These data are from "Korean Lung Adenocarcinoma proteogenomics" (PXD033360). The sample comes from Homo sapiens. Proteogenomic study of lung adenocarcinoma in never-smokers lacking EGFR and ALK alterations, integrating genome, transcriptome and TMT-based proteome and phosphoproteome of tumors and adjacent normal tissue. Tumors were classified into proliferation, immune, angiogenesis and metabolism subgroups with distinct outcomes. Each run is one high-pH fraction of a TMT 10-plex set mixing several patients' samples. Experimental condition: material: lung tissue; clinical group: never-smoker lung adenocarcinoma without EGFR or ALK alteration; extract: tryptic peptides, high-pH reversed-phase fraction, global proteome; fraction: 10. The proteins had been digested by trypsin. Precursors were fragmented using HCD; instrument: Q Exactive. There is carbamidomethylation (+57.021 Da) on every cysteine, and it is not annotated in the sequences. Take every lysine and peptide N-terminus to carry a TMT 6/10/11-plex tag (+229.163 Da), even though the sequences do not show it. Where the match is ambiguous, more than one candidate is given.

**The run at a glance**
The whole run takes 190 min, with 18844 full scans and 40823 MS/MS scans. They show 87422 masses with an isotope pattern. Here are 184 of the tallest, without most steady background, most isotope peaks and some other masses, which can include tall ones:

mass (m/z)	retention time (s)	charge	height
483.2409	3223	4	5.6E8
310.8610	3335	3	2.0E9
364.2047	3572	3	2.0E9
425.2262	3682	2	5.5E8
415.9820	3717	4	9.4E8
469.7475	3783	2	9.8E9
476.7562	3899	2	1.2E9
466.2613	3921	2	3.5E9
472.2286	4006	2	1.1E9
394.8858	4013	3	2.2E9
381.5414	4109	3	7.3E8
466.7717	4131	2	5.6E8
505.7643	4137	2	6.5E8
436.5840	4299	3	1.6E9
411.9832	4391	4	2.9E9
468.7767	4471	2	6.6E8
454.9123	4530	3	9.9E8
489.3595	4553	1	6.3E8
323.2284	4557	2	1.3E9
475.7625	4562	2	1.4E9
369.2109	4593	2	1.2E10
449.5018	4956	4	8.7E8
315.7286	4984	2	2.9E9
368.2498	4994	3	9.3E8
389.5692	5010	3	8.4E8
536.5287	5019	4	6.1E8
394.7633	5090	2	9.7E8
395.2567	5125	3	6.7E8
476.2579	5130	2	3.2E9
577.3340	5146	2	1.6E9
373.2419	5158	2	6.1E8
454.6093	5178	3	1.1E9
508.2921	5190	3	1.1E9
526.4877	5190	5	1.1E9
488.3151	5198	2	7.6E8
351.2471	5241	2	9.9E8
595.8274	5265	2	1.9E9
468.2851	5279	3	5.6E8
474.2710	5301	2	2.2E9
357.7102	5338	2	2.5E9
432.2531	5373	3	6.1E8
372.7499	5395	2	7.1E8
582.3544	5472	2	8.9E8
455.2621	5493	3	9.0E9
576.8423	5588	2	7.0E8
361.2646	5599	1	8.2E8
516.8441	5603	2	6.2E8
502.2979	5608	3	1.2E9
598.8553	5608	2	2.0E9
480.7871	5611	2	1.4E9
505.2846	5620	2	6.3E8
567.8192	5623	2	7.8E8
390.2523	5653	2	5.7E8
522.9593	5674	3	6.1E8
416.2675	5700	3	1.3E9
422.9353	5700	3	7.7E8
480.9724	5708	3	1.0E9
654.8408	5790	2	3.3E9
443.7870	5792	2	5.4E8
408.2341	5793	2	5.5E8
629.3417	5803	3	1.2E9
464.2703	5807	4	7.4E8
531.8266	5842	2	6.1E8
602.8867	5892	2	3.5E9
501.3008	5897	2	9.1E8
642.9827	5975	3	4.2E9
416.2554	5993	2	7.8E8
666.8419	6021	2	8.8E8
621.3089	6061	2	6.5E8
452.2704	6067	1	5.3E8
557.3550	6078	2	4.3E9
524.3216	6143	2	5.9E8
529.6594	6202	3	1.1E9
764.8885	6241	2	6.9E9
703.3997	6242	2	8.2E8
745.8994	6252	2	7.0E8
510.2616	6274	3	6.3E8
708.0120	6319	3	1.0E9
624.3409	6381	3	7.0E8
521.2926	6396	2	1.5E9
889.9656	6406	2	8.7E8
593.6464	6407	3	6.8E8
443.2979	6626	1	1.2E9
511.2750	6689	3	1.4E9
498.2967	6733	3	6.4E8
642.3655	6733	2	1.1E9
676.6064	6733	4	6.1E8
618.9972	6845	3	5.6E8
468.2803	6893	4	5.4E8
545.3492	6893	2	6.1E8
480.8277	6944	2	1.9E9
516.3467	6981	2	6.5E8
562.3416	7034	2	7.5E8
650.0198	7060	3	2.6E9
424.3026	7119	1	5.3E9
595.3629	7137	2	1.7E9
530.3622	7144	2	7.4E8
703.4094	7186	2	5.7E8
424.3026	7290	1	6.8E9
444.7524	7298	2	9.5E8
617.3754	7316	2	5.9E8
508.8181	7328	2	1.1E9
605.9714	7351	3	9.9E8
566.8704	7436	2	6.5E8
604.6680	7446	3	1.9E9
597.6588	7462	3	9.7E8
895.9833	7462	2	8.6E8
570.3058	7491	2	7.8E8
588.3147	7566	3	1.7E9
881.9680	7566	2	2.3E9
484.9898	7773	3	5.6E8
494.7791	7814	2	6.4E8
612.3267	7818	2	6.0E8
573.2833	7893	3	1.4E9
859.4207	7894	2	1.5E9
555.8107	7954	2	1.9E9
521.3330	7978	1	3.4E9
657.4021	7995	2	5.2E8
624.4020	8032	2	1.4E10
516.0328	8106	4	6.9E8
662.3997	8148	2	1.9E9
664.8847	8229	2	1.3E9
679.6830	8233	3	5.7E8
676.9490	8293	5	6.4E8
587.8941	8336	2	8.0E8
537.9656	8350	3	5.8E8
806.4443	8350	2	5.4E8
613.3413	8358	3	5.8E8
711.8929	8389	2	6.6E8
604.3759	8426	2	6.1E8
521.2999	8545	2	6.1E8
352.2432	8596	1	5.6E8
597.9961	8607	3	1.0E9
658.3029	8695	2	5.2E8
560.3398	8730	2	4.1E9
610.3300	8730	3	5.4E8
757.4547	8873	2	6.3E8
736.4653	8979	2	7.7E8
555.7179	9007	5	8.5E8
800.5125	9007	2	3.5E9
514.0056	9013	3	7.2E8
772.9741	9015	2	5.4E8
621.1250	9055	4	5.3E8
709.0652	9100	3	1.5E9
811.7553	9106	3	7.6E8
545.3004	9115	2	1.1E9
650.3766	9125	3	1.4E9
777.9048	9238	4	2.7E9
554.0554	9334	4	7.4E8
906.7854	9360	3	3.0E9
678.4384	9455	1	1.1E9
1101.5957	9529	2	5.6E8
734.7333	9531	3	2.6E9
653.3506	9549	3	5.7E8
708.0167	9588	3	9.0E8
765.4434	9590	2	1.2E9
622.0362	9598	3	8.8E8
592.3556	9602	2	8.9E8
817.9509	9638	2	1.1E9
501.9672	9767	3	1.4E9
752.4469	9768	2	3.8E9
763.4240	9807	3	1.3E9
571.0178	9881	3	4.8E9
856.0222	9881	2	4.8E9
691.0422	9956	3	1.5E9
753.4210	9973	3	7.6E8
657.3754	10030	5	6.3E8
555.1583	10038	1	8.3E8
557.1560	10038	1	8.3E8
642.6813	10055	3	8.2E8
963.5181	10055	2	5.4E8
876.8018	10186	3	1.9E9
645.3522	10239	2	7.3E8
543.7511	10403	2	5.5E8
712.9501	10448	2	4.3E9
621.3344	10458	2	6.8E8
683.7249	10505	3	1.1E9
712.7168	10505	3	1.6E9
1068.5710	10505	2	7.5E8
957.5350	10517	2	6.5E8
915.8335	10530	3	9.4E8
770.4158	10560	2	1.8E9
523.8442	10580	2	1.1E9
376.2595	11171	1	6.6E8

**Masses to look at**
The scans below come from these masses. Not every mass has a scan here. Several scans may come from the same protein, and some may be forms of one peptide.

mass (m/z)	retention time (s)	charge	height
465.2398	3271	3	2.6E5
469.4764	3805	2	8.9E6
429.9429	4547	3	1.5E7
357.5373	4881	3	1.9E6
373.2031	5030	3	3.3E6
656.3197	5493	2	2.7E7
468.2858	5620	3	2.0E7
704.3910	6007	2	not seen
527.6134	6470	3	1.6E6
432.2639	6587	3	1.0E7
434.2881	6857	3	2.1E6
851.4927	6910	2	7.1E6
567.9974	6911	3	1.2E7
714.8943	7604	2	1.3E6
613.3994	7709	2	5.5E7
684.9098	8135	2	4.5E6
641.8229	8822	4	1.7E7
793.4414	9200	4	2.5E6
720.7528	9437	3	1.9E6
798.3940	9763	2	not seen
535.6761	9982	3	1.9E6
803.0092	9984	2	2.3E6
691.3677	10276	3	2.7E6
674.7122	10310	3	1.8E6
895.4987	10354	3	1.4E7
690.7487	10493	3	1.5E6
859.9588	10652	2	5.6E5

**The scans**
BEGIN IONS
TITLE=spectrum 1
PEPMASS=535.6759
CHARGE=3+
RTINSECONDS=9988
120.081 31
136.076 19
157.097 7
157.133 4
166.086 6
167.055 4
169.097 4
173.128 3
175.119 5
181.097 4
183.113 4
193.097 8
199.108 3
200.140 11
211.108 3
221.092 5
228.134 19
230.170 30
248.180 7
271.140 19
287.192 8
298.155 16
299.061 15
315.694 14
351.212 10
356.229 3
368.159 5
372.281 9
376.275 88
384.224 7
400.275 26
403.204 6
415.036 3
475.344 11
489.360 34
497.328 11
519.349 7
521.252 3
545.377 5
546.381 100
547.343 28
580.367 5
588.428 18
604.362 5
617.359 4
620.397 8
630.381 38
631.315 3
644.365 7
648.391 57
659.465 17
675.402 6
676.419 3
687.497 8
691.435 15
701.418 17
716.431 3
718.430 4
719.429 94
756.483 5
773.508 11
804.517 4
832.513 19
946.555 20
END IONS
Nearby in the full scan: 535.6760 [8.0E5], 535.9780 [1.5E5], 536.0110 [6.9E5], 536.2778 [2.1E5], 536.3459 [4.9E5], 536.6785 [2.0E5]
Sequence: GLFTAINLGLK (99%)
Source protein: Sphingomyelin phosphodiesterase (SMPD1, P17405)
Peak identities:
ion	m/z
imm. F	120.081
internal IN-CO	200.140
internal IN	228.134
whole tag	230.170
b1	287.192
a2	372.281
y1	376.275
b2	400.275
y2	489.360
a3	519.349
y3	546.381
b3	547.343
a4	620.397
b4-H2O	630.381
b4	648.391
y4	659.465
a5	691.435
b5-H2O	701.418
b5	719.429
y5-NH3	756.483
y5	773.508
a6	804.517
b6	832.513
b7	946.555

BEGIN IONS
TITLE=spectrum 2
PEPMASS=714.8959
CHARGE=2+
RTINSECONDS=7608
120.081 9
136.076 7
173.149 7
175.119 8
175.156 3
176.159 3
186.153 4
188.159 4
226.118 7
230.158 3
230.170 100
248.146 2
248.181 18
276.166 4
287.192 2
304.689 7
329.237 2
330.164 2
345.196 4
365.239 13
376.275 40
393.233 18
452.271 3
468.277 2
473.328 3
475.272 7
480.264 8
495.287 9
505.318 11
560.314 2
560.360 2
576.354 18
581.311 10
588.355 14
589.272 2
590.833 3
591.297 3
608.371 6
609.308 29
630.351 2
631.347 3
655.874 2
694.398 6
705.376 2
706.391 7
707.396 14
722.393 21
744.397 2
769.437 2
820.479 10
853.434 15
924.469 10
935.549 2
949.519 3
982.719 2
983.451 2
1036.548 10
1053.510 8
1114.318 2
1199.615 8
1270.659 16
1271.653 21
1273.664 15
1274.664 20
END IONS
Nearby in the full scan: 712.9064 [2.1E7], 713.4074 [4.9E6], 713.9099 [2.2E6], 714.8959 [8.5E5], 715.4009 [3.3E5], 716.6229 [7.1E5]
Sequence: YSEIMAEK (99%)
Source protein: Deoxynucleotidyltransferase terminal-interacting protein 2 (DNTTIP2, Q5QJE6)
Peak identities:
ion	m/z
imm. Y	136.076
whole tag	230.170
internal SEI	330.164
y4-H2O 2+	345.196
a1	365.239
y1	376.275
b1	393.233
a2	452.271
b2	480.264
y2	505.318
y3	576.354
a3	581.311
b3-H2O	591.297
b3	609.308
a4	694.398
y4	707.396
b4	722.393
y5	820.479
b5	853.434
b6	924.469
y6	949.519
y7	1036.548
b7	1053.510

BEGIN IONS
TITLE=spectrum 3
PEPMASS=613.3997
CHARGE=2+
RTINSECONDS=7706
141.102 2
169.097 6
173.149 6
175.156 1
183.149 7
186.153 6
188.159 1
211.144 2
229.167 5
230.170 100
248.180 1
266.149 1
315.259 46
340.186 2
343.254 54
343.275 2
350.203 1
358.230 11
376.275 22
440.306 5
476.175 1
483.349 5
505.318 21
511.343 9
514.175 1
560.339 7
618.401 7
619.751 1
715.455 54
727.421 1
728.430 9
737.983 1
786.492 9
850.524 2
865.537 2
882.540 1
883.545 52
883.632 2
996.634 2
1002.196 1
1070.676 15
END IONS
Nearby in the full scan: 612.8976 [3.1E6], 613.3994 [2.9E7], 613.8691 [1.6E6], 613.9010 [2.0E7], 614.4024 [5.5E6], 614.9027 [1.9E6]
Sequence: LPAPELK (90%); LPAPLEK (5%)
The order of two neighbouring residues is in doubt.
Source protein: Uncharacterized protein C18orf63 (C18orf63, Q68DL7)
Peak identities, taking the likeliest candidate:
ion	m/z
internal PA-CO	141.102
internal PA	169.097
whole tag	230.170
internal PAP	266.149
a1	315.259
internal PEL	340.186
b1	343.254
y4 2+	358.230
y1	376.275
b2	440.306
a3	483.349
b3	511.343
y3	618.401
y4	715.455
y5	786.492
b6	850.524
y6-H2O	865.537
y6	883.545

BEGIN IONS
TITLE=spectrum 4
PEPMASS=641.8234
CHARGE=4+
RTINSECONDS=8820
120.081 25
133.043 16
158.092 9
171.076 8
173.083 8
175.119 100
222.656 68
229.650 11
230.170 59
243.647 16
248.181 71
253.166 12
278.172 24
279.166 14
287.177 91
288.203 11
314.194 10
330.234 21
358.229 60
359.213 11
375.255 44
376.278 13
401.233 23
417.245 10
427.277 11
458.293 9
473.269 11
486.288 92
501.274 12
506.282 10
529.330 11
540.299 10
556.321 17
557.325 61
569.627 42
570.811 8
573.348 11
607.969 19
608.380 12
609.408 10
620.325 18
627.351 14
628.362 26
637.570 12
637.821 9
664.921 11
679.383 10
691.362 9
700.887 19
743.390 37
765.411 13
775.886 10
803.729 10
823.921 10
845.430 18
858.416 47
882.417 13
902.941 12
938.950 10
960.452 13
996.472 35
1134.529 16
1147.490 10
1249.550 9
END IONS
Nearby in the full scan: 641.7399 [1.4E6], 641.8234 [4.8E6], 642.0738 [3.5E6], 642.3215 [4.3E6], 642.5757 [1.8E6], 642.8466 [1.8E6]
Sequence: QQAADDCEFLRAELDELRR (99%)
Source protein: Huntingtin-interacting protein 1 (HIP1, O00291)
Peak identities:
ion	m/z
imm. F	120.081
imm. C(cam)	133.043
y1-NH3	158.092
y1	175.119
y3 2+	222.656
whole tag	230.170
y4-H2O 2+	278.172
y4 2+	287.177
y2-NH3	314.194
a1	330.234
b1	358.229
y6 2+	401.233
y3-NH3	427.277
a2	458.293
y11 3+	473.269
b2	486.288
y8 2+	501.274
a3	529.330
b3-NH3	540.299
y4-NH3	556.321
b3	557.325
y13 3+	569.627
y9-NH3 2+	570.811
y4	573.348
y14 3+	607.969
y10-NH3 2+	627.351
b4	628.362
precursor-NH3 4+	637.570
precursor-NH3 4+ iso1	637.821
y11-NH3 2+	700.887
b5	743.390
y12-NH3 2+	765.411
y13-NH3 2+	845.430
b6	858.416
b13 2+	882.417
y14-NH3 2+	902.941
b14 2+	938.950
y15-NH3 2+	960.452
b15 2+	996.472
b8	1147.490

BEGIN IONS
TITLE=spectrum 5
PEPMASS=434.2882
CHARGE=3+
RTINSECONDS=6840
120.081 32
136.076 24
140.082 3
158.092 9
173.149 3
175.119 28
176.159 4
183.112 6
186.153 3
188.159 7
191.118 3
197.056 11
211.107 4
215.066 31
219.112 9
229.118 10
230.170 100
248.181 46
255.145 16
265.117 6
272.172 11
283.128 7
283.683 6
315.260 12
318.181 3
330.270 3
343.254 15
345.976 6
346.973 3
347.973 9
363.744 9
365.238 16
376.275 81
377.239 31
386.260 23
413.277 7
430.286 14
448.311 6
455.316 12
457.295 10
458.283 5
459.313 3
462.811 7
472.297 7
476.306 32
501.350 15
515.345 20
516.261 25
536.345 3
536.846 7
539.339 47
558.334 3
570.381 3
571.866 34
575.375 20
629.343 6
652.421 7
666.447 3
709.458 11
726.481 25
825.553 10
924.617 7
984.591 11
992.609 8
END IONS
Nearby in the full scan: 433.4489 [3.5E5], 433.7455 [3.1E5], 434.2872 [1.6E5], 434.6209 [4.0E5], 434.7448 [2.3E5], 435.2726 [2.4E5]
Sequence: FVVPKPR (99%)
Source protein: Isoform B of Solute carrier family 25 member 3 (SLC25A3, Q00325-2) (or a close relative)
Peak identities:
ion	m/z
imm. F	120.081
y1-NH3	158.092
y1	175.119
whole tag	230.170
y2-NH3	255.145
y2	272.172
y4 2+	363.744
b1	377.239
y5 2+	413.277
a2	448.311
y6 2+	462.811
b2	476.306
b5 2+	515.345
b3	575.375
y4-NH3	709.458
y4	726.481
y5	825.553
y6	924.617

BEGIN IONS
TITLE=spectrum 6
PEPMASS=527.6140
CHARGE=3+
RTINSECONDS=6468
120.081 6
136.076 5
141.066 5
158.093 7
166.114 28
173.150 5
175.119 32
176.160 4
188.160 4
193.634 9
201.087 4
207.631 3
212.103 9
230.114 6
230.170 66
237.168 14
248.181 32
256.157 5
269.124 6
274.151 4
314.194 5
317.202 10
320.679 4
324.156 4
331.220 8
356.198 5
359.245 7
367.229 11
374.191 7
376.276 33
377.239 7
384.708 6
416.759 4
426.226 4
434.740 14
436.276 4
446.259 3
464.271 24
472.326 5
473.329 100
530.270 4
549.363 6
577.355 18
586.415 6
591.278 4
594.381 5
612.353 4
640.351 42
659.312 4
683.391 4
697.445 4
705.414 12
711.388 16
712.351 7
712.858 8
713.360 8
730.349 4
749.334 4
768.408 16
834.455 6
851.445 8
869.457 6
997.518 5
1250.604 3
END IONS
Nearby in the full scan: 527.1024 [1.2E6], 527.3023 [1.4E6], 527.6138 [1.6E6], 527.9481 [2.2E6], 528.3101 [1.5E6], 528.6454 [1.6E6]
Sequence: FSLQEAETDRR (99%)
Source protein: Protocadherin Fat 4 (FAT4, Q6V0I7)
Peak identities:
ion	m/z
imm. F	120.081
y1-NH3	158.093
y2 2+	166.114
y1	175.119
whole tag	230.170
y4 2+	274.151
y2-NH3	314.194
y2	331.220
y6 2+	374.191
b1	377.239
a2	436.276
b2-H2O	446.259
b2	464.271
y4-NH3	530.270
a3	549.363
b3	577.355
y5-NH3	659.312
b4	705.414
y6-NH3	730.349
b5	834.455
b9	1250.604
Apparently also in the isolation window: SPPEAGTQLPK [z=3] - y1 376.276, y2 473.329, y3 586.415, b4 640.351, b5 711.388, b6 768.408, b7 869.457, b8 997.518

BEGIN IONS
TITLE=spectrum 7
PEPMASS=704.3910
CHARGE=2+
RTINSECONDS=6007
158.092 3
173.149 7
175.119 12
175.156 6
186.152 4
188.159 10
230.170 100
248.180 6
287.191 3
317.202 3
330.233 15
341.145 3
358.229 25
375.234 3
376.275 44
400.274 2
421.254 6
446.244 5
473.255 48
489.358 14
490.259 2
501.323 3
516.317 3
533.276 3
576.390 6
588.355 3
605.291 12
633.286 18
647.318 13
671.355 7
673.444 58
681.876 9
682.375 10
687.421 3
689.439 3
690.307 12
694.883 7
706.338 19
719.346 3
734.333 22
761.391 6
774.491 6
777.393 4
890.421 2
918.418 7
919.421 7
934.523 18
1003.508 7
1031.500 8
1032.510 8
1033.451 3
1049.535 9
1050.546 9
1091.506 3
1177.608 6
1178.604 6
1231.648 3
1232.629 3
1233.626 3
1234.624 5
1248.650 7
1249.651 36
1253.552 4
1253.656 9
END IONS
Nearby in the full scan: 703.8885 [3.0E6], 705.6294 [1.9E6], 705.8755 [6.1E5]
Sequence: QDCTPSLK via the M+1 peak (99%)
Source protein: Low density lipoprotein receptor adapter protein 1 (LDLRAP1, Q5SW96)
Peak identities:
ion	m/z
whole tag	230.170
a1	330.233
b1	358.229
y1	376.275
b2	473.255
y2	489.358
y3	576.390
a3	605.291
b3	633.286
y4	673.444
precursor-H2O 2+	694.883
a4	706.338
b4	734.333
y5	774.491
a6	890.421
b6	918.418
b6 iso1	919.421
y6	934.523
a7	1003.508
b7	1031.500
b7 iso1	1032.510

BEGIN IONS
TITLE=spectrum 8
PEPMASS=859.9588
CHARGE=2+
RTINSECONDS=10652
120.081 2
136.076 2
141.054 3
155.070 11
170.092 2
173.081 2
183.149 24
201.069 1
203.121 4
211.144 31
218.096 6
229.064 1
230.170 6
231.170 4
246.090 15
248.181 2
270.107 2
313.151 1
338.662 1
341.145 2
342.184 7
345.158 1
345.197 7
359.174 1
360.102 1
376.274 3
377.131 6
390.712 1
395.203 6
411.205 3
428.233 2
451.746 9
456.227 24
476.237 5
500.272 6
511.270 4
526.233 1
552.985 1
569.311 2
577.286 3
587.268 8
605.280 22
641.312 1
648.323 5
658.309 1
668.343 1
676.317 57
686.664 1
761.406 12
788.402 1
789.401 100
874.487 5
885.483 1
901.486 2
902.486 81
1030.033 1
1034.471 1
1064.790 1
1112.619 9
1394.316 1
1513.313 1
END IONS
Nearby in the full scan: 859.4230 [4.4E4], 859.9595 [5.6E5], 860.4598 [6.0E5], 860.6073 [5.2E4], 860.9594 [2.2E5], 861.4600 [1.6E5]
Sequence: DMEALLPLMNMVI (99%)
Source protein: PAT complex subunit CCDC47 (CCDC47, Q96A33)
Peak identities:
ion	m/z
internal LP-CO	183.149
internal LP	211.144
internal MN-CO	218.096
whole tag	230.170
y2	231.170
internal MN	246.090
internal PLM	342.184
internal NMV	345.158
b1	345.197
internal LMN	359.174
internal MNM	377.131
internal PLMN	456.227
b2	476.237
a3	577.286
b3-H2O	587.268
b3	605.280
a4	648.323
b4-H2O	658.309
b4	676.317
a5	761.406
b5	789.401
a6	874.487
b6	902.486
b8	1112.619

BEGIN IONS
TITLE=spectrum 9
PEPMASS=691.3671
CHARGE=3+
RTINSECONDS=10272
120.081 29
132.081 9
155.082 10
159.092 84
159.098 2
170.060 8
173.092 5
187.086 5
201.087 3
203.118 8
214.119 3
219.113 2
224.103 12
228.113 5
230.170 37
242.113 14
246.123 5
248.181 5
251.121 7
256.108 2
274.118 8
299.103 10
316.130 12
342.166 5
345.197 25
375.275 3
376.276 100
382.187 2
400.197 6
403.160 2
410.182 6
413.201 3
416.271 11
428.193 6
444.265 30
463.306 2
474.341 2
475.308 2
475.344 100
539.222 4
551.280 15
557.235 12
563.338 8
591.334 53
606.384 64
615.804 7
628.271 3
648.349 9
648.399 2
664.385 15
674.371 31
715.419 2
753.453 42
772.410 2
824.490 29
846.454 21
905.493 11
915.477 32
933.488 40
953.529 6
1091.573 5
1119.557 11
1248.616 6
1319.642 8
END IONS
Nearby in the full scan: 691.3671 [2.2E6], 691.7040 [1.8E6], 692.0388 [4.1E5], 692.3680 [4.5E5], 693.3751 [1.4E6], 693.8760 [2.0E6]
Sequence: DVFTPGSWEAFMVK (99%)
Source protein: Tuftelin-interacting protein 11 (TFIP11, Q9UBB9)
Peak identities:
ion	m/z
imm. F	120.081
internal PG	155.082
imm. W	159.092
internal EA-CO	173.092
internal EA	201.087
internal AF	219.113
internal PGS-H2O	224.103
whole tag	230.170
internal PGS	242.113
internal SW-CO	246.123
internal SW-H2O	256.108
internal SW	274.118
internal WE	316.130
b1	345.197
y1	376.276
internal SWE	403.160
a2	416.271
internal PGSW	428.193
b2	444.265
y2	475.344
internal PGSWE	557.235
a3	563.338
b3	591.334
y3	606.384
internal PGSWEA	628.271
b4-H2O	674.371
y4	753.453
y5	824.490
b6	846.454
a7	905.493
b7-H2O	915.477
b7	933.488
y6	953.529
a8	1091.573
b8	1119.557
b9	1248.616
b10	1319.642

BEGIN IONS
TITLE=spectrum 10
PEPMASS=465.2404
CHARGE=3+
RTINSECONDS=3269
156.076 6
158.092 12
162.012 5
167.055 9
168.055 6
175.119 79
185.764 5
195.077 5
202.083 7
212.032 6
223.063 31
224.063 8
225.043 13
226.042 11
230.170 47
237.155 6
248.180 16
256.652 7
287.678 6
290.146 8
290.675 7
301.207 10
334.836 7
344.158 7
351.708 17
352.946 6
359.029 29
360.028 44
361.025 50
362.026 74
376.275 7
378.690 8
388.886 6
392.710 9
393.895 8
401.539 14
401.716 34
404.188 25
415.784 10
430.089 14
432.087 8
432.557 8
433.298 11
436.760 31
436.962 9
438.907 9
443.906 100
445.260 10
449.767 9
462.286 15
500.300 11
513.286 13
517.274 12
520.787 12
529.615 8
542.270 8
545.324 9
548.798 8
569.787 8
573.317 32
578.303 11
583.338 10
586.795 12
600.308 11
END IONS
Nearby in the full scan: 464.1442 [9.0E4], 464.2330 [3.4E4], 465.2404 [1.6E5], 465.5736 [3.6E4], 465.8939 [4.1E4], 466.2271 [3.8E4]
Sequence: unknown

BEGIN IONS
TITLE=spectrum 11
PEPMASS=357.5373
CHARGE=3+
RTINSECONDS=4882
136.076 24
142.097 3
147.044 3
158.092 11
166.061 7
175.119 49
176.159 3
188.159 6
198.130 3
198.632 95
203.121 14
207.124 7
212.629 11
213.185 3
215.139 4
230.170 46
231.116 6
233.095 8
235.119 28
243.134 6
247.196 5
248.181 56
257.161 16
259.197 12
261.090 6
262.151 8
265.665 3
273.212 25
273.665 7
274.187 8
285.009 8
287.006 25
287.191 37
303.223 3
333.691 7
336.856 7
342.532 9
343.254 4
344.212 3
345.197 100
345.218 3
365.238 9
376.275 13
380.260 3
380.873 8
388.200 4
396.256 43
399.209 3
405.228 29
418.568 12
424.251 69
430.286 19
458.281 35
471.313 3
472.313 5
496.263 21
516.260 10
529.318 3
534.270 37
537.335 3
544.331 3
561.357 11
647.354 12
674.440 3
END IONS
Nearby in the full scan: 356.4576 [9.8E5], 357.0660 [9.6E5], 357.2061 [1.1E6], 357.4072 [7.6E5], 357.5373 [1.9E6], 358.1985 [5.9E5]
Sequence: GHLEMVR (99%)
Source protein: Ankyrin repeat domain-containing protein 17 (ANKRD17, O75179)
Peak identities:
ion	m/z
y1-NH3	158.092
y1	175.119
b2 2+	212.629
whole tag	230.170
y2-NH3	257.161
a1	259.197
y2	274.187
b1	287.191
b4 2+	333.691
y3-NH3	388.200
a2	396.256
b5 2+	399.209
y3	405.228
b2	424.251
y4-H2O	516.260
y4	534.270
b3	537.335
y5	647.354

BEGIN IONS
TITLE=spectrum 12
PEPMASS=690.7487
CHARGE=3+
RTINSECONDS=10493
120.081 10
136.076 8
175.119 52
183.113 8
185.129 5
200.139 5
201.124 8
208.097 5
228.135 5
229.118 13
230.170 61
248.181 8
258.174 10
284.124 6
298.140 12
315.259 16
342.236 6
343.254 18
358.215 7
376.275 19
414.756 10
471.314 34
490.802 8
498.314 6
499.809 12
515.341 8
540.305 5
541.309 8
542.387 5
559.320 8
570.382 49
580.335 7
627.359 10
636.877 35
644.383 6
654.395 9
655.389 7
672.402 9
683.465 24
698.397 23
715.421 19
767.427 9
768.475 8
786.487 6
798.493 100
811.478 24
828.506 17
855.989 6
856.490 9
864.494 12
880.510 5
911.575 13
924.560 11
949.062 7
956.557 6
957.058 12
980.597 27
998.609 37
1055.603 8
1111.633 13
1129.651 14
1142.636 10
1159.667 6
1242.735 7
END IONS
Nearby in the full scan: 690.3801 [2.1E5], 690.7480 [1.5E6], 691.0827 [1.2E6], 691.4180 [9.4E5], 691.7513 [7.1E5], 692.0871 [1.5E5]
Sequence: IQVIDISMILAEAIRR (99%)
Source protein: Ribose-phosphate pyrophosphokinase 1 (PRPS1, P60891) (or a close relative)
Peak identities:
ion	m/z
y1	175.119
internal IS-H2O	183.113
internal LA	185.129
internal QV-CO	200.139
internal IS	201.124
internal QV	228.135
internal ID	229.118
whole tag	230.170
y4 2+	258.174
a1	315.259
b1	343.254
y6 2+	358.215
y7 2+	414.756
b2	471.314
y4-NH3	498.314
y4	515.341
a3	542.387
b3	570.382
y10 2+	580.335
y5-NH3	627.359
y11 2+	636.877
y5	644.383
b4	683.465
y6-NH3	698.397
y6	715.421
b5	798.493
y7-NH3	811.478
y7	828.506
y15-NH3 2+	855.989
y15-NH3 2+ iso1	856.490
y15 2+	864.494
b6	911.575
y8-NH3	924.560
b7-H2O	980.597
b7	998.609
y9-NH3	1055.603
b8-H2O	1111.633
b8	1129.651
y10-NH3	1142.636
y10	1159.667
b9	1242.735

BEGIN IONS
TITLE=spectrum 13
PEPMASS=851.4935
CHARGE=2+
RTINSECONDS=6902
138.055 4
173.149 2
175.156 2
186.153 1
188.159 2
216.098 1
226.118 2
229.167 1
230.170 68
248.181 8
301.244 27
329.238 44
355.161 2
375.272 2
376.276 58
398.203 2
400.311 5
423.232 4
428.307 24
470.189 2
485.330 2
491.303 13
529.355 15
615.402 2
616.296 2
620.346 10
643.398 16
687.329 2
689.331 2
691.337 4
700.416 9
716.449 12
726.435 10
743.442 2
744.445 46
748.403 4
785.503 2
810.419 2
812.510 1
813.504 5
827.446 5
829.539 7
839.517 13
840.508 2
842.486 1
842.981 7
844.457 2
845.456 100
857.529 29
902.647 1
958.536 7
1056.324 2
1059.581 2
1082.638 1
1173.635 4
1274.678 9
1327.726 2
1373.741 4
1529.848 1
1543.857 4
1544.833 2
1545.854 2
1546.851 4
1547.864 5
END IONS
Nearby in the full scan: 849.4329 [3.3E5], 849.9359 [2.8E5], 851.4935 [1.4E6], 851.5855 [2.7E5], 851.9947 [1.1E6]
Sequence: VVTNTIPQEDK (99%)
Source protein: Ribose-phosphate pyrophosphokinase 1 (PRPS1, P60891) (or a close relative)
Peak identities:
ion	m/z
internal TN	216.098
internal PQ	226.118
whole tag	230.170
a1	301.244
b1	329.238
internal PQE	355.161
y1	376.276
a2	400.311
y5 2+	423.232
b2	428.307
internal PQED	470.189
y2	491.303
b3	529.355
a4	615.402
y3	620.346
b4	643.398
a5	716.449
b5-H2O	726.435
b5	744.445
y4	748.403
y5-H2O	827.446
a6	829.539
b6-H2O	839.517
b6-NH3	840.508
precursor-H2O 2+	842.486
precursor-NH3 2+	842.981
y5	845.456
b6	857.529
y6	958.536
y7	1059.581
b8	1082.638
y8	1173.635
y9	1274.678
y10	1373.741

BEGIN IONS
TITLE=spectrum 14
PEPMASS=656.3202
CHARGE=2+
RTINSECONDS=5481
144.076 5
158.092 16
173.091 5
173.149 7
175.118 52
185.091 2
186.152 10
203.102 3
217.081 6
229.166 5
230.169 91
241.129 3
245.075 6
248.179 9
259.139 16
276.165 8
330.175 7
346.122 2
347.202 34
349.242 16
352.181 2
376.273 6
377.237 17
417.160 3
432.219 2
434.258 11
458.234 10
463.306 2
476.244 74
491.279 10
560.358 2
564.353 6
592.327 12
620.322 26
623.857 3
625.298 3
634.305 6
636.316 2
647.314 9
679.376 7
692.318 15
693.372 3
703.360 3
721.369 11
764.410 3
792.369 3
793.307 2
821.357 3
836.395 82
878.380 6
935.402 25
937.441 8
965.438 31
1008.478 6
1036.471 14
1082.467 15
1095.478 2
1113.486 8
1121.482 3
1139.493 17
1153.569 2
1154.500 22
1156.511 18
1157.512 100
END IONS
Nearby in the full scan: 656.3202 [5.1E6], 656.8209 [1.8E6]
Sequence: FGGETDEATR (99%)
Source protein: Aldehyde dehydrogenase family 3 member A2 (ALDH3A2, P51648)
Peak identities:
ion	m/z
y1-NH3	158.092
internal AT	173.091
y1	175.118
internal TD	217.081
whole tag	230.169
internal DE	245.075
y2-NH3	259.139
y2	276.165
y3-NH3	330.175
internal ETD	346.122
y3	347.202
a1	349.242
b1	377.237
internal TDEA	417.160
b2	434.258
y4-H2O	458.234
y4	476.244
b3	491.279
a4	592.327
b4	620.322
precursor-H2O 2+	647.314
y6	692.318
a5	693.372
b5-H2O	703.360
b5	721.369
y7	821.357
b6	836.395
y8	878.380
y9	935.402
a7	937.441
b7	965.438
a8	1008.478
b8	1036.471

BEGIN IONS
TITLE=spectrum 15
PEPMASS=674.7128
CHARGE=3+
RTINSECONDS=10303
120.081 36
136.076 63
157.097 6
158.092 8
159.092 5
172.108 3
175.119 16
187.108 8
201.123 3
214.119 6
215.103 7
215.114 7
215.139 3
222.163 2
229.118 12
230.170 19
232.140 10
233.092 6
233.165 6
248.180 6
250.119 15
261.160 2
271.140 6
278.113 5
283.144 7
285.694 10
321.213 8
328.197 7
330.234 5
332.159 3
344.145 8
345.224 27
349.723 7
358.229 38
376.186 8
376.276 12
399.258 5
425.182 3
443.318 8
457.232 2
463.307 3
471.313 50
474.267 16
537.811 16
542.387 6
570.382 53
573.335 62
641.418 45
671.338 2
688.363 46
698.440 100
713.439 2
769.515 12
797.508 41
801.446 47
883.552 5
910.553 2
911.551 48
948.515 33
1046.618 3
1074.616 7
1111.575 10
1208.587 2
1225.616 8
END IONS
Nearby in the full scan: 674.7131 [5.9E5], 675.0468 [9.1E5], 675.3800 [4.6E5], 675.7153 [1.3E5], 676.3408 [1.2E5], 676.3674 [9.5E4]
Sequence: QIVAGVNYFLDVELGR (99%)
Source protein: Cystatin-C (CST3, P01034)
Peak identities:
ion	m/z
imm. F	120.081
imm. Y	136.076
internal GV	157.097
y1-NH3	158.092
y1	175.119
internal DV-CO	187.108
internal LD-CO	201.123
internal VN	214.119
internal DV	215.103
y2-NH3	215.114
internal LD	229.118
whole tag	230.170
y2	232.140
internal FL-CO	233.165
internal NY-CO	250.119
internal FL	261.160
internal GVN	271.140
internal NY	278.113
y3-NH3	328.197
a1	330.234
internal DVE	344.145
y3	345.224
b1	358.229
internal FLD	376.186
internal NYF	425.182
a2	443.318
internal LDVE	457.232
b2	471.313
y4	474.267
a3	542.387
b3	570.382
y5	573.335
b4	641.418
y6-NH3	671.338
y6	688.363
b5	698.440
a6	769.515
b6	797.508
y7	801.446
a7	883.552
b7	911.551
y8	948.515
a8	1046.618
b8	1074.616
y9	1111.575
y10-NH3	1208.587
y10	1225.616

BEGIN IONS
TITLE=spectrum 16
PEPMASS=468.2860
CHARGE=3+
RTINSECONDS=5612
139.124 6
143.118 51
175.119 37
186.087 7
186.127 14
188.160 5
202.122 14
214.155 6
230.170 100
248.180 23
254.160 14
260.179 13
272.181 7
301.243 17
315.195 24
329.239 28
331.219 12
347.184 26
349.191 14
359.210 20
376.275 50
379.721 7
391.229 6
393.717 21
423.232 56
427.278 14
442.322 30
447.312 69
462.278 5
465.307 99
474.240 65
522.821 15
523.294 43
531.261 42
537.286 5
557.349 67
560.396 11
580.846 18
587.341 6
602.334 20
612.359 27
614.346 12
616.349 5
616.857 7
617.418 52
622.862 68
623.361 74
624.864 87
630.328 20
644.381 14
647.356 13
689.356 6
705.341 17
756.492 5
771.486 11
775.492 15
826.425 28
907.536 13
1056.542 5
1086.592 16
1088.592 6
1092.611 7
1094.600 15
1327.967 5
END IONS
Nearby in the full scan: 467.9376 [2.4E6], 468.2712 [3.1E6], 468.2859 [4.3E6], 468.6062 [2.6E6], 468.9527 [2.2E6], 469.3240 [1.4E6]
Sequence: EDGVRGLAK (99%)
Source protein: Isoform B of Solute carrier family 25 member 3 (SLC25A3, Q00325-2) (or a close relative)
Peak identities:
ion	m/z
whole tag	230.170
a1	331.219
b1	359.210
y1	376.275
b5 2+	393.717
y2	447.312
precursor-H2O 3+	462.278
y7 2+	465.307
b2	474.240
y8 2+	522.821
b3	531.261
y3	560.396
a4	602.334
y4	617.418
b4	630.328
y5-NH3	756.492
b6-NH3	826.425

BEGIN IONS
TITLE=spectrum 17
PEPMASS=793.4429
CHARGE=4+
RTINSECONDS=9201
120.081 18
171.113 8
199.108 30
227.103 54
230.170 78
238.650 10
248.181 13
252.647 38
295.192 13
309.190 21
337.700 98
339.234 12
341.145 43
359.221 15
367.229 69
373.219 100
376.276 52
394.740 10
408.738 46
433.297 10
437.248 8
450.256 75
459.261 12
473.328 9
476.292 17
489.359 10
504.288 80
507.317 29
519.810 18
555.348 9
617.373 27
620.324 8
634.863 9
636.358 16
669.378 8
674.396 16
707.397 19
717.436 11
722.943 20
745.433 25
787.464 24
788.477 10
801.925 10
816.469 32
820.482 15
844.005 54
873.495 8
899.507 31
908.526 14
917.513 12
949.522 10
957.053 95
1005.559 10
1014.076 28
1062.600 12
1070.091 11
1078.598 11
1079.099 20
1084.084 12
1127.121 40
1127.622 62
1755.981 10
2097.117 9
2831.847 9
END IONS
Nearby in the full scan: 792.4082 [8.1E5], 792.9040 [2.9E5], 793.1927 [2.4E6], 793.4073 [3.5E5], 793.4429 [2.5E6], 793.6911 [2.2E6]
Sequence: HHLGAATPENPEIELLRLELAEMK via the M+1 peak (99%)
Source protein: c-Myc-binding protein (MYCBP, Q99417)
Peak identities:
ion	m/z
internal LG	171.113
internal TP	199.108
internal PE	227.103
whole tag	230.170
b2 2+	252.647
b3 2+	309.190
b4 2+	337.700
a1	339.234
internal PEN	341.145
b1	367.229
b5 2+	373.219
y1	376.276
b6 2+	408.738
b7-H2O 2+	450.256
b7 2+	459.261
a2	476.292
b2	504.288
y2	507.317
b3	617.373
b10-H2O 2+	620.324
y3	636.358
b4	674.396
y4	707.397
a5	717.436
y10 2+	722.943
b5	745.433
y11 2+	787.464
a6	788.477
b6	816.469
y5	820.482
y12 2+	844.005
b7-H2O	899.507
y13 2+	908.526
b7	917.513
y6	949.522
y14 2+	957.053
y15-NH3 2+	1005.559
y15 2+	1014.076
y7	1062.600
y16-NH3 2+	1070.091
y16 2+	1078.598
y16 2+ iso1	1079.099
y17 2+	1127.121
y17 2+ iso1	1127.622

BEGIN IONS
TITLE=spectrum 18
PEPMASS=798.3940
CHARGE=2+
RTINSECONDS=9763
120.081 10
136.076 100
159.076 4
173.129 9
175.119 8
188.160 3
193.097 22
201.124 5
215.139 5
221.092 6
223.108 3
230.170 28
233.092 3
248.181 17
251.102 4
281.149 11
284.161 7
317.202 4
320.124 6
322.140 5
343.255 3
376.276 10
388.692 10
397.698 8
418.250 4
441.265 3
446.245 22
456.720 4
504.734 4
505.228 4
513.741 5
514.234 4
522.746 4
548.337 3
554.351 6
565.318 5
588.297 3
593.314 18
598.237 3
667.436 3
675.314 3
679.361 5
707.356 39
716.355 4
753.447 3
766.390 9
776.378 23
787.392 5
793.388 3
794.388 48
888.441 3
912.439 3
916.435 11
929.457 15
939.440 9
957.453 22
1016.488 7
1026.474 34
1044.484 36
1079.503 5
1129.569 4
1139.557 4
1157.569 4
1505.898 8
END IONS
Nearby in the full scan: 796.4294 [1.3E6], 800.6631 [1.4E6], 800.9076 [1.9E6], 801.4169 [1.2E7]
Sequence: SEFNSYSLTGYV (99%)
Source protein: Claudin-2 (CLDN2, P57739)
Peak identities:
ion	m/z
imm. F	120.081
imm. Y	136.076
internal TG	159.076
internal SL-CO	173.129
internal GY-CO	193.097
internal SL	201.124
internal LT	215.139
internal GY	221.092
internal SY-CO	223.108
whole tag	230.170
internal SY-H2O	233.092
internal SY	251.102
y2	281.149
b1	317.202
internal TGY	322.140
a2	418.250
b2	446.245
a3	565.318
b3	593.314
a4	679.361
b4	707.356
a5	766.390
b5-H2O	776.378
b5	794.388
a6	929.457
b6-H2O	939.440
b6	957.453
a7	1016.488
b7-H2O	1026.474
b7	1044.484
a8	1129.569
b8-H2O	1139.557
b8	1157.569

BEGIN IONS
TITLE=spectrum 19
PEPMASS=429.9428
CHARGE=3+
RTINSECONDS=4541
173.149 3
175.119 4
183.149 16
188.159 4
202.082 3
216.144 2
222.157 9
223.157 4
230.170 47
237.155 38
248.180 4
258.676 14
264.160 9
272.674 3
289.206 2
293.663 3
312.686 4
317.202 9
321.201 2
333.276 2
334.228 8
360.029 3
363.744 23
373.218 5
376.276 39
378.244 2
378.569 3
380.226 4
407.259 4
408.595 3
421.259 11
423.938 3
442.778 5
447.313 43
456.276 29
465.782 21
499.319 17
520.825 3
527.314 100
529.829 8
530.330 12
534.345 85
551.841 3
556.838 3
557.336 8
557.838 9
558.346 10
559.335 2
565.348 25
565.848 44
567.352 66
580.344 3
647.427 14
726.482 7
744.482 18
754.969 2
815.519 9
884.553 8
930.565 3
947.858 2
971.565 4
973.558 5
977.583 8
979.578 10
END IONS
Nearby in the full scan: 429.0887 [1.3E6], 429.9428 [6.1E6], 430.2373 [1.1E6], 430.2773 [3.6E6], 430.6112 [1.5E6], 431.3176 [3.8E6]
Sequence: SRAPISAK (99%)
Source protein: Ribose-phosphate pyrophosphokinase 1 (PRPS1, P60891) (or a close relative)
Peak identities:
ion	m/z
whole tag	230.170
b2 2+	237.155
b3-NH3 2+	264.160
b3 2+	272.674
a1	289.206
b4-NH3 2+	312.686
b1	317.202
b4 2+	321.201
y1	376.276
b6 2+	421.259
precursor-H2O 3+	423.938
y2	447.313
b2-NH3	456.276
b3-NH3	527.314
y3	534.345
y4	647.427
y5	744.482
y6	815.519

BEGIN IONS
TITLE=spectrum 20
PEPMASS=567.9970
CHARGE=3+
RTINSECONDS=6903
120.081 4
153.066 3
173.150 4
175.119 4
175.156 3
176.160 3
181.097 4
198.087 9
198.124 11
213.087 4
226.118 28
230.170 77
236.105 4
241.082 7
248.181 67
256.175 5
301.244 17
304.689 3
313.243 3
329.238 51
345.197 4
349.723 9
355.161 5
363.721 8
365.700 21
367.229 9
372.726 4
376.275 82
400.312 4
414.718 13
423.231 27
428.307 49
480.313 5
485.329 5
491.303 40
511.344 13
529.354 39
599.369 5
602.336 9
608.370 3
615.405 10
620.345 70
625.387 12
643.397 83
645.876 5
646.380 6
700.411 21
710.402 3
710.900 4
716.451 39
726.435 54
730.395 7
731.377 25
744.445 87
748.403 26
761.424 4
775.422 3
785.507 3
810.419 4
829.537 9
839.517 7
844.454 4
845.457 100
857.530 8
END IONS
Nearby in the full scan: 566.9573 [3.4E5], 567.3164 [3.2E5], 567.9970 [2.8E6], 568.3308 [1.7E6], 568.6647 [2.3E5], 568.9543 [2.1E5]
Same neutral mass as scan 13, in a different charge state and at about the same time. Recurring here: that scan's b5, b6, y1, y2, y3, y4, y5 and y5 2+.
Sequence: VVTNTIPQEDK (99%)
Source protein: Ribose-phosphate pyrophosphokinase 1 (PRPS1, P60891) (or a close relative)
Peak identities:
ion	m/z
internal PQ-CO	198.124
internal PQ	226.118
whole tag	230.170
a1	301.244
b1	329.238
internal PQE	355.161
y4-H2O 2+	365.700
y1	376.275
a2	400.312
y5-NH3 2+	414.718
y5 2+	423.231
b2	428.307
y2	491.303
b3-H2O	511.344
b3	529.354
y3-H2O	602.336
a4	615.405
y3	620.345
b4-H2O	625.387
b4	643.397
a5	716.451
b5-H2O	726.435
y4-H2O	730.395
y4-NH3	731.377
b5	744.445
y4	748.403
a6	829.537
b6-H2O	839.517
y5	845.457
b6	857.530

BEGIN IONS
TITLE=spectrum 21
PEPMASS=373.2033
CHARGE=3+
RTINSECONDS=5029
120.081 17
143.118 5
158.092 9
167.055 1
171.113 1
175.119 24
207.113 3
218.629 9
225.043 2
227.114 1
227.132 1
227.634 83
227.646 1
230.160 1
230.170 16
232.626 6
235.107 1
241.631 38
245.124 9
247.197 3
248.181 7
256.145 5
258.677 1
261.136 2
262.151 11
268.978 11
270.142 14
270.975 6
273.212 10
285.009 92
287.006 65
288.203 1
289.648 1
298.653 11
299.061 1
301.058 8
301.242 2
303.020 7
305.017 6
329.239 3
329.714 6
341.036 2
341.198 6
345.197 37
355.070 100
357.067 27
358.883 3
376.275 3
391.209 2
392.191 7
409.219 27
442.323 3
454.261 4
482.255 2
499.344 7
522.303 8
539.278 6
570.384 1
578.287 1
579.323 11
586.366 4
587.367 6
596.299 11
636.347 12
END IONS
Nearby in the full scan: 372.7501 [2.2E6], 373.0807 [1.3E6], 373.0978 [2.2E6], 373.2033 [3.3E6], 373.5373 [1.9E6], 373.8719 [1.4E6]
Sequence: DHGGIFSR (99%)
Source protein: Regulation of nuclear pre-mRNA domain-containing protein 2 (RPRD2, Q5VT52)
Peak identities:
ion	m/z
imm. F	120.081
y1-NH3	158.092
y1	175.119
whole tag	230.170
b2-H2O 2+	232.626
b2 2+	241.631
y2-NH3	245.124
b3-H2O 2+	261.136
y2	262.151
b3 2+	270.142
b4-H2O 2+	289.648
b4 2+	298.653
b1	345.197
y3-H2O	391.209
y3-NH3	392.191
y3	409.219
a2	454.261
b2	482.255
y4	522.303
b3	539.278
b4-H2O	578.287
y5	579.323
b4	596.299
y6	636.347

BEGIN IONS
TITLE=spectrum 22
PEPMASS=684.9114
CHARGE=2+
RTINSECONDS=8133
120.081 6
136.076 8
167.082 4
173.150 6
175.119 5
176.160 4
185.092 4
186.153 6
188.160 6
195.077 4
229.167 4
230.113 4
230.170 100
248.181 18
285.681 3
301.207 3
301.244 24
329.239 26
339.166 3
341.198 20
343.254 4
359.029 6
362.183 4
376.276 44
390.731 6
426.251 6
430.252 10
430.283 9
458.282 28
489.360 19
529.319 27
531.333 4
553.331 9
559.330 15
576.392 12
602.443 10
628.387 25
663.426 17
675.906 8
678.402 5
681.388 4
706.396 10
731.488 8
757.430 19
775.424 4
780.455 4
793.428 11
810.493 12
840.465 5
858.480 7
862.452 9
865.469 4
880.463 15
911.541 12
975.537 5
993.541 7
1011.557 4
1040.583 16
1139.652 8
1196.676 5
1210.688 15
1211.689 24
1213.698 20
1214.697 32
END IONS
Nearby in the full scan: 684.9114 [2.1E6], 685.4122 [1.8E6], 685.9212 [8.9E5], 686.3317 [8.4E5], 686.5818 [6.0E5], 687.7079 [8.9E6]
Sequence: VETFSSLK (99%)
Source protein: Zinc finger C3HC-type protein 1 (ZC3HC1, Q86WB0)
Peak identities:
ion	m/z
imm. F	120.081
whole tag	230.170
a1	301.244
b1	329.239
y1	376.276
a2	430.283
b2	458.282
y2	489.360
a3	531.333
b3	559.330
y3	576.392
y4	663.426
precursor-H2O 2+	675.906
a4	678.402
b4	706.396
b5-H2O	775.424
b5	793.428
y5	810.493
b6-H2O	862.452
b6	880.463
y6	911.541
b7-H2O	975.537
b7	993.541
y7	1040.583

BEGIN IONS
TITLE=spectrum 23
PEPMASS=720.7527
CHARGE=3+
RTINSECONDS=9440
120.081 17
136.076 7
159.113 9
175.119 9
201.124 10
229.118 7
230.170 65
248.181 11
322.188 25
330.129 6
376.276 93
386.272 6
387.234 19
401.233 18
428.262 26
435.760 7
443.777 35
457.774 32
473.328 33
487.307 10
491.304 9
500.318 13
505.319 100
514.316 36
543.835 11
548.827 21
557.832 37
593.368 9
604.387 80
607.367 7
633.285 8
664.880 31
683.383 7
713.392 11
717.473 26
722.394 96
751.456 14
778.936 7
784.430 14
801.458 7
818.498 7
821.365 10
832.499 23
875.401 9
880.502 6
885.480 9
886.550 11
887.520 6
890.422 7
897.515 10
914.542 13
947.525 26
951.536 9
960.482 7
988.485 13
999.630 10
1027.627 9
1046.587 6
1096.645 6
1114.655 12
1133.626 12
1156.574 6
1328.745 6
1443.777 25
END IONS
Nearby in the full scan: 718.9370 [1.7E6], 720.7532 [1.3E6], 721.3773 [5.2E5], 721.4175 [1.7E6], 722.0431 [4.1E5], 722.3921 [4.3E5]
Sequence: RWQTLLSVDDLVEK (99%)
Source protein: N-acetylglucosamine-6-sulfatase (GNS, P15586)
Peak identities:
ion	m/z
internal LS	201.124
internal DL	229.118
whole tag	230.170
internal VDD	330.129
y1	376.276
b1	386.272
b4 2+	401.233
b5 2+	457.774
y2-H2O	487.307
y2	505.319
b6 2+	514.316
b7-H2O 2+	548.827
b7 2+	557.832
y3	604.387
b8 2+	607.367
b9 2+	664.880
b3-NH3	683.383
b10-H2O 2+	713.392
y4	717.473
b10 2+	722.394
b11 2+	778.936
b4-NH3	784.430
b4	801.458
y5	832.499
a5	886.550
b5-NH3	897.515
b5	914.542
y6	947.525
a6	999.630
b6	1027.627
y7	1046.587
b7-H2O	1096.645
b7	1114.655
y8	1133.626
b9	1328.745
b10	1443.777

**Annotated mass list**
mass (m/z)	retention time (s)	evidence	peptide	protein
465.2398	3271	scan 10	unlabelled	-
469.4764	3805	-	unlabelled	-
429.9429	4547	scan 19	SRAPISAK	PRPS1 (or a close relative)
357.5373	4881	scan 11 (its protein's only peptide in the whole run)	GHLEMVR	ANKRD17 (rests on one peptide)
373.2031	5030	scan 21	DHGGIFSR	RPRD2
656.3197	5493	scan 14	FGGETDEATR	ALDH3A2
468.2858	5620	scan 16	EDGVRGLAK	SLC25A3 (or a close relative)
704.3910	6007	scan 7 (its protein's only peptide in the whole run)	QDCTPSLK via the M+1 peak	LDLRAP1 (rests on one peptide)
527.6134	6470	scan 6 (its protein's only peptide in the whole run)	FSLQEAETDRR	FAT4 (rests on one peptide)
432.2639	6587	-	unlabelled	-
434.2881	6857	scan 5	FVVPKPR	SLC25A3 (or a close relative)
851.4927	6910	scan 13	VVTNTIPQEDK	PRPS1 (or a close relative)
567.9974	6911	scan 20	VVTNTIPQEDK	PRPS1 (or a close relative)
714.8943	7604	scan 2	YSEIMAEK	DNTTIP2
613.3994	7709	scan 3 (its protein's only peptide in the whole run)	LPAPELK	C18orf63 (rests on one peptide)
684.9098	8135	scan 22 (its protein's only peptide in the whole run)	VETFSSLK	ZC3HC1 (rests on one peptide)
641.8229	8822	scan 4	QQAADDCEFLRAELDELRR	HIP1
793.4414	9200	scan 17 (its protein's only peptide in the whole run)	HHLGAATPENPEIELLRLELAEMK via the M+1 peak	MYCBP (rests on one peptide)
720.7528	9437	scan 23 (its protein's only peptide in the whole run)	RWQTLLSVDDLVEK	GNS (rests on one peptide)
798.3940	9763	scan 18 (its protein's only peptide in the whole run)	SEFNSYSLTGYV	CLDN2 (rests on one peptide)
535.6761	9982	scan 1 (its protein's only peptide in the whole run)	GLFTAINLGLK	SMPD1 (rests on one peptide)
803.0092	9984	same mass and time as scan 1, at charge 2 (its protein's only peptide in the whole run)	GLFTAINLGLK	SMPD1 (rests on one peptide)
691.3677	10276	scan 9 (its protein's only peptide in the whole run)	DVFTPGSWEAFMVK	TFIP11 (rests on one peptide)
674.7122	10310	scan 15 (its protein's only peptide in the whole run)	QIVAGVNYFLDVELGR	CST3 (rests on one peptide)
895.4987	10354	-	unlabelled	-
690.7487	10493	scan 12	IQVIDISMILAEAIRR	PRPS1 (or a close relative)
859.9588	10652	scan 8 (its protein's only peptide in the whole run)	DMEALLPLMNMVI	CCDC47 (rests on one peptide)

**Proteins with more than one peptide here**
- Scans 5 and 16: 2 peptides of Isoform B of Solute carrier family 25 member 3 (SLC25A3, Q00325-2). These scans cover residues 112-120 and 247-253 of its 361 residues. Each could also come from a close relative.
- Scans 12, 13, 19 and 20: 3 peptides of Ribose-phosphate pyrophosphokinase 1 (PRPS1, P60891). These scans cover residues 103-110, 270-280 and 287-302 of its 318 residues. Each could also come from a close relative.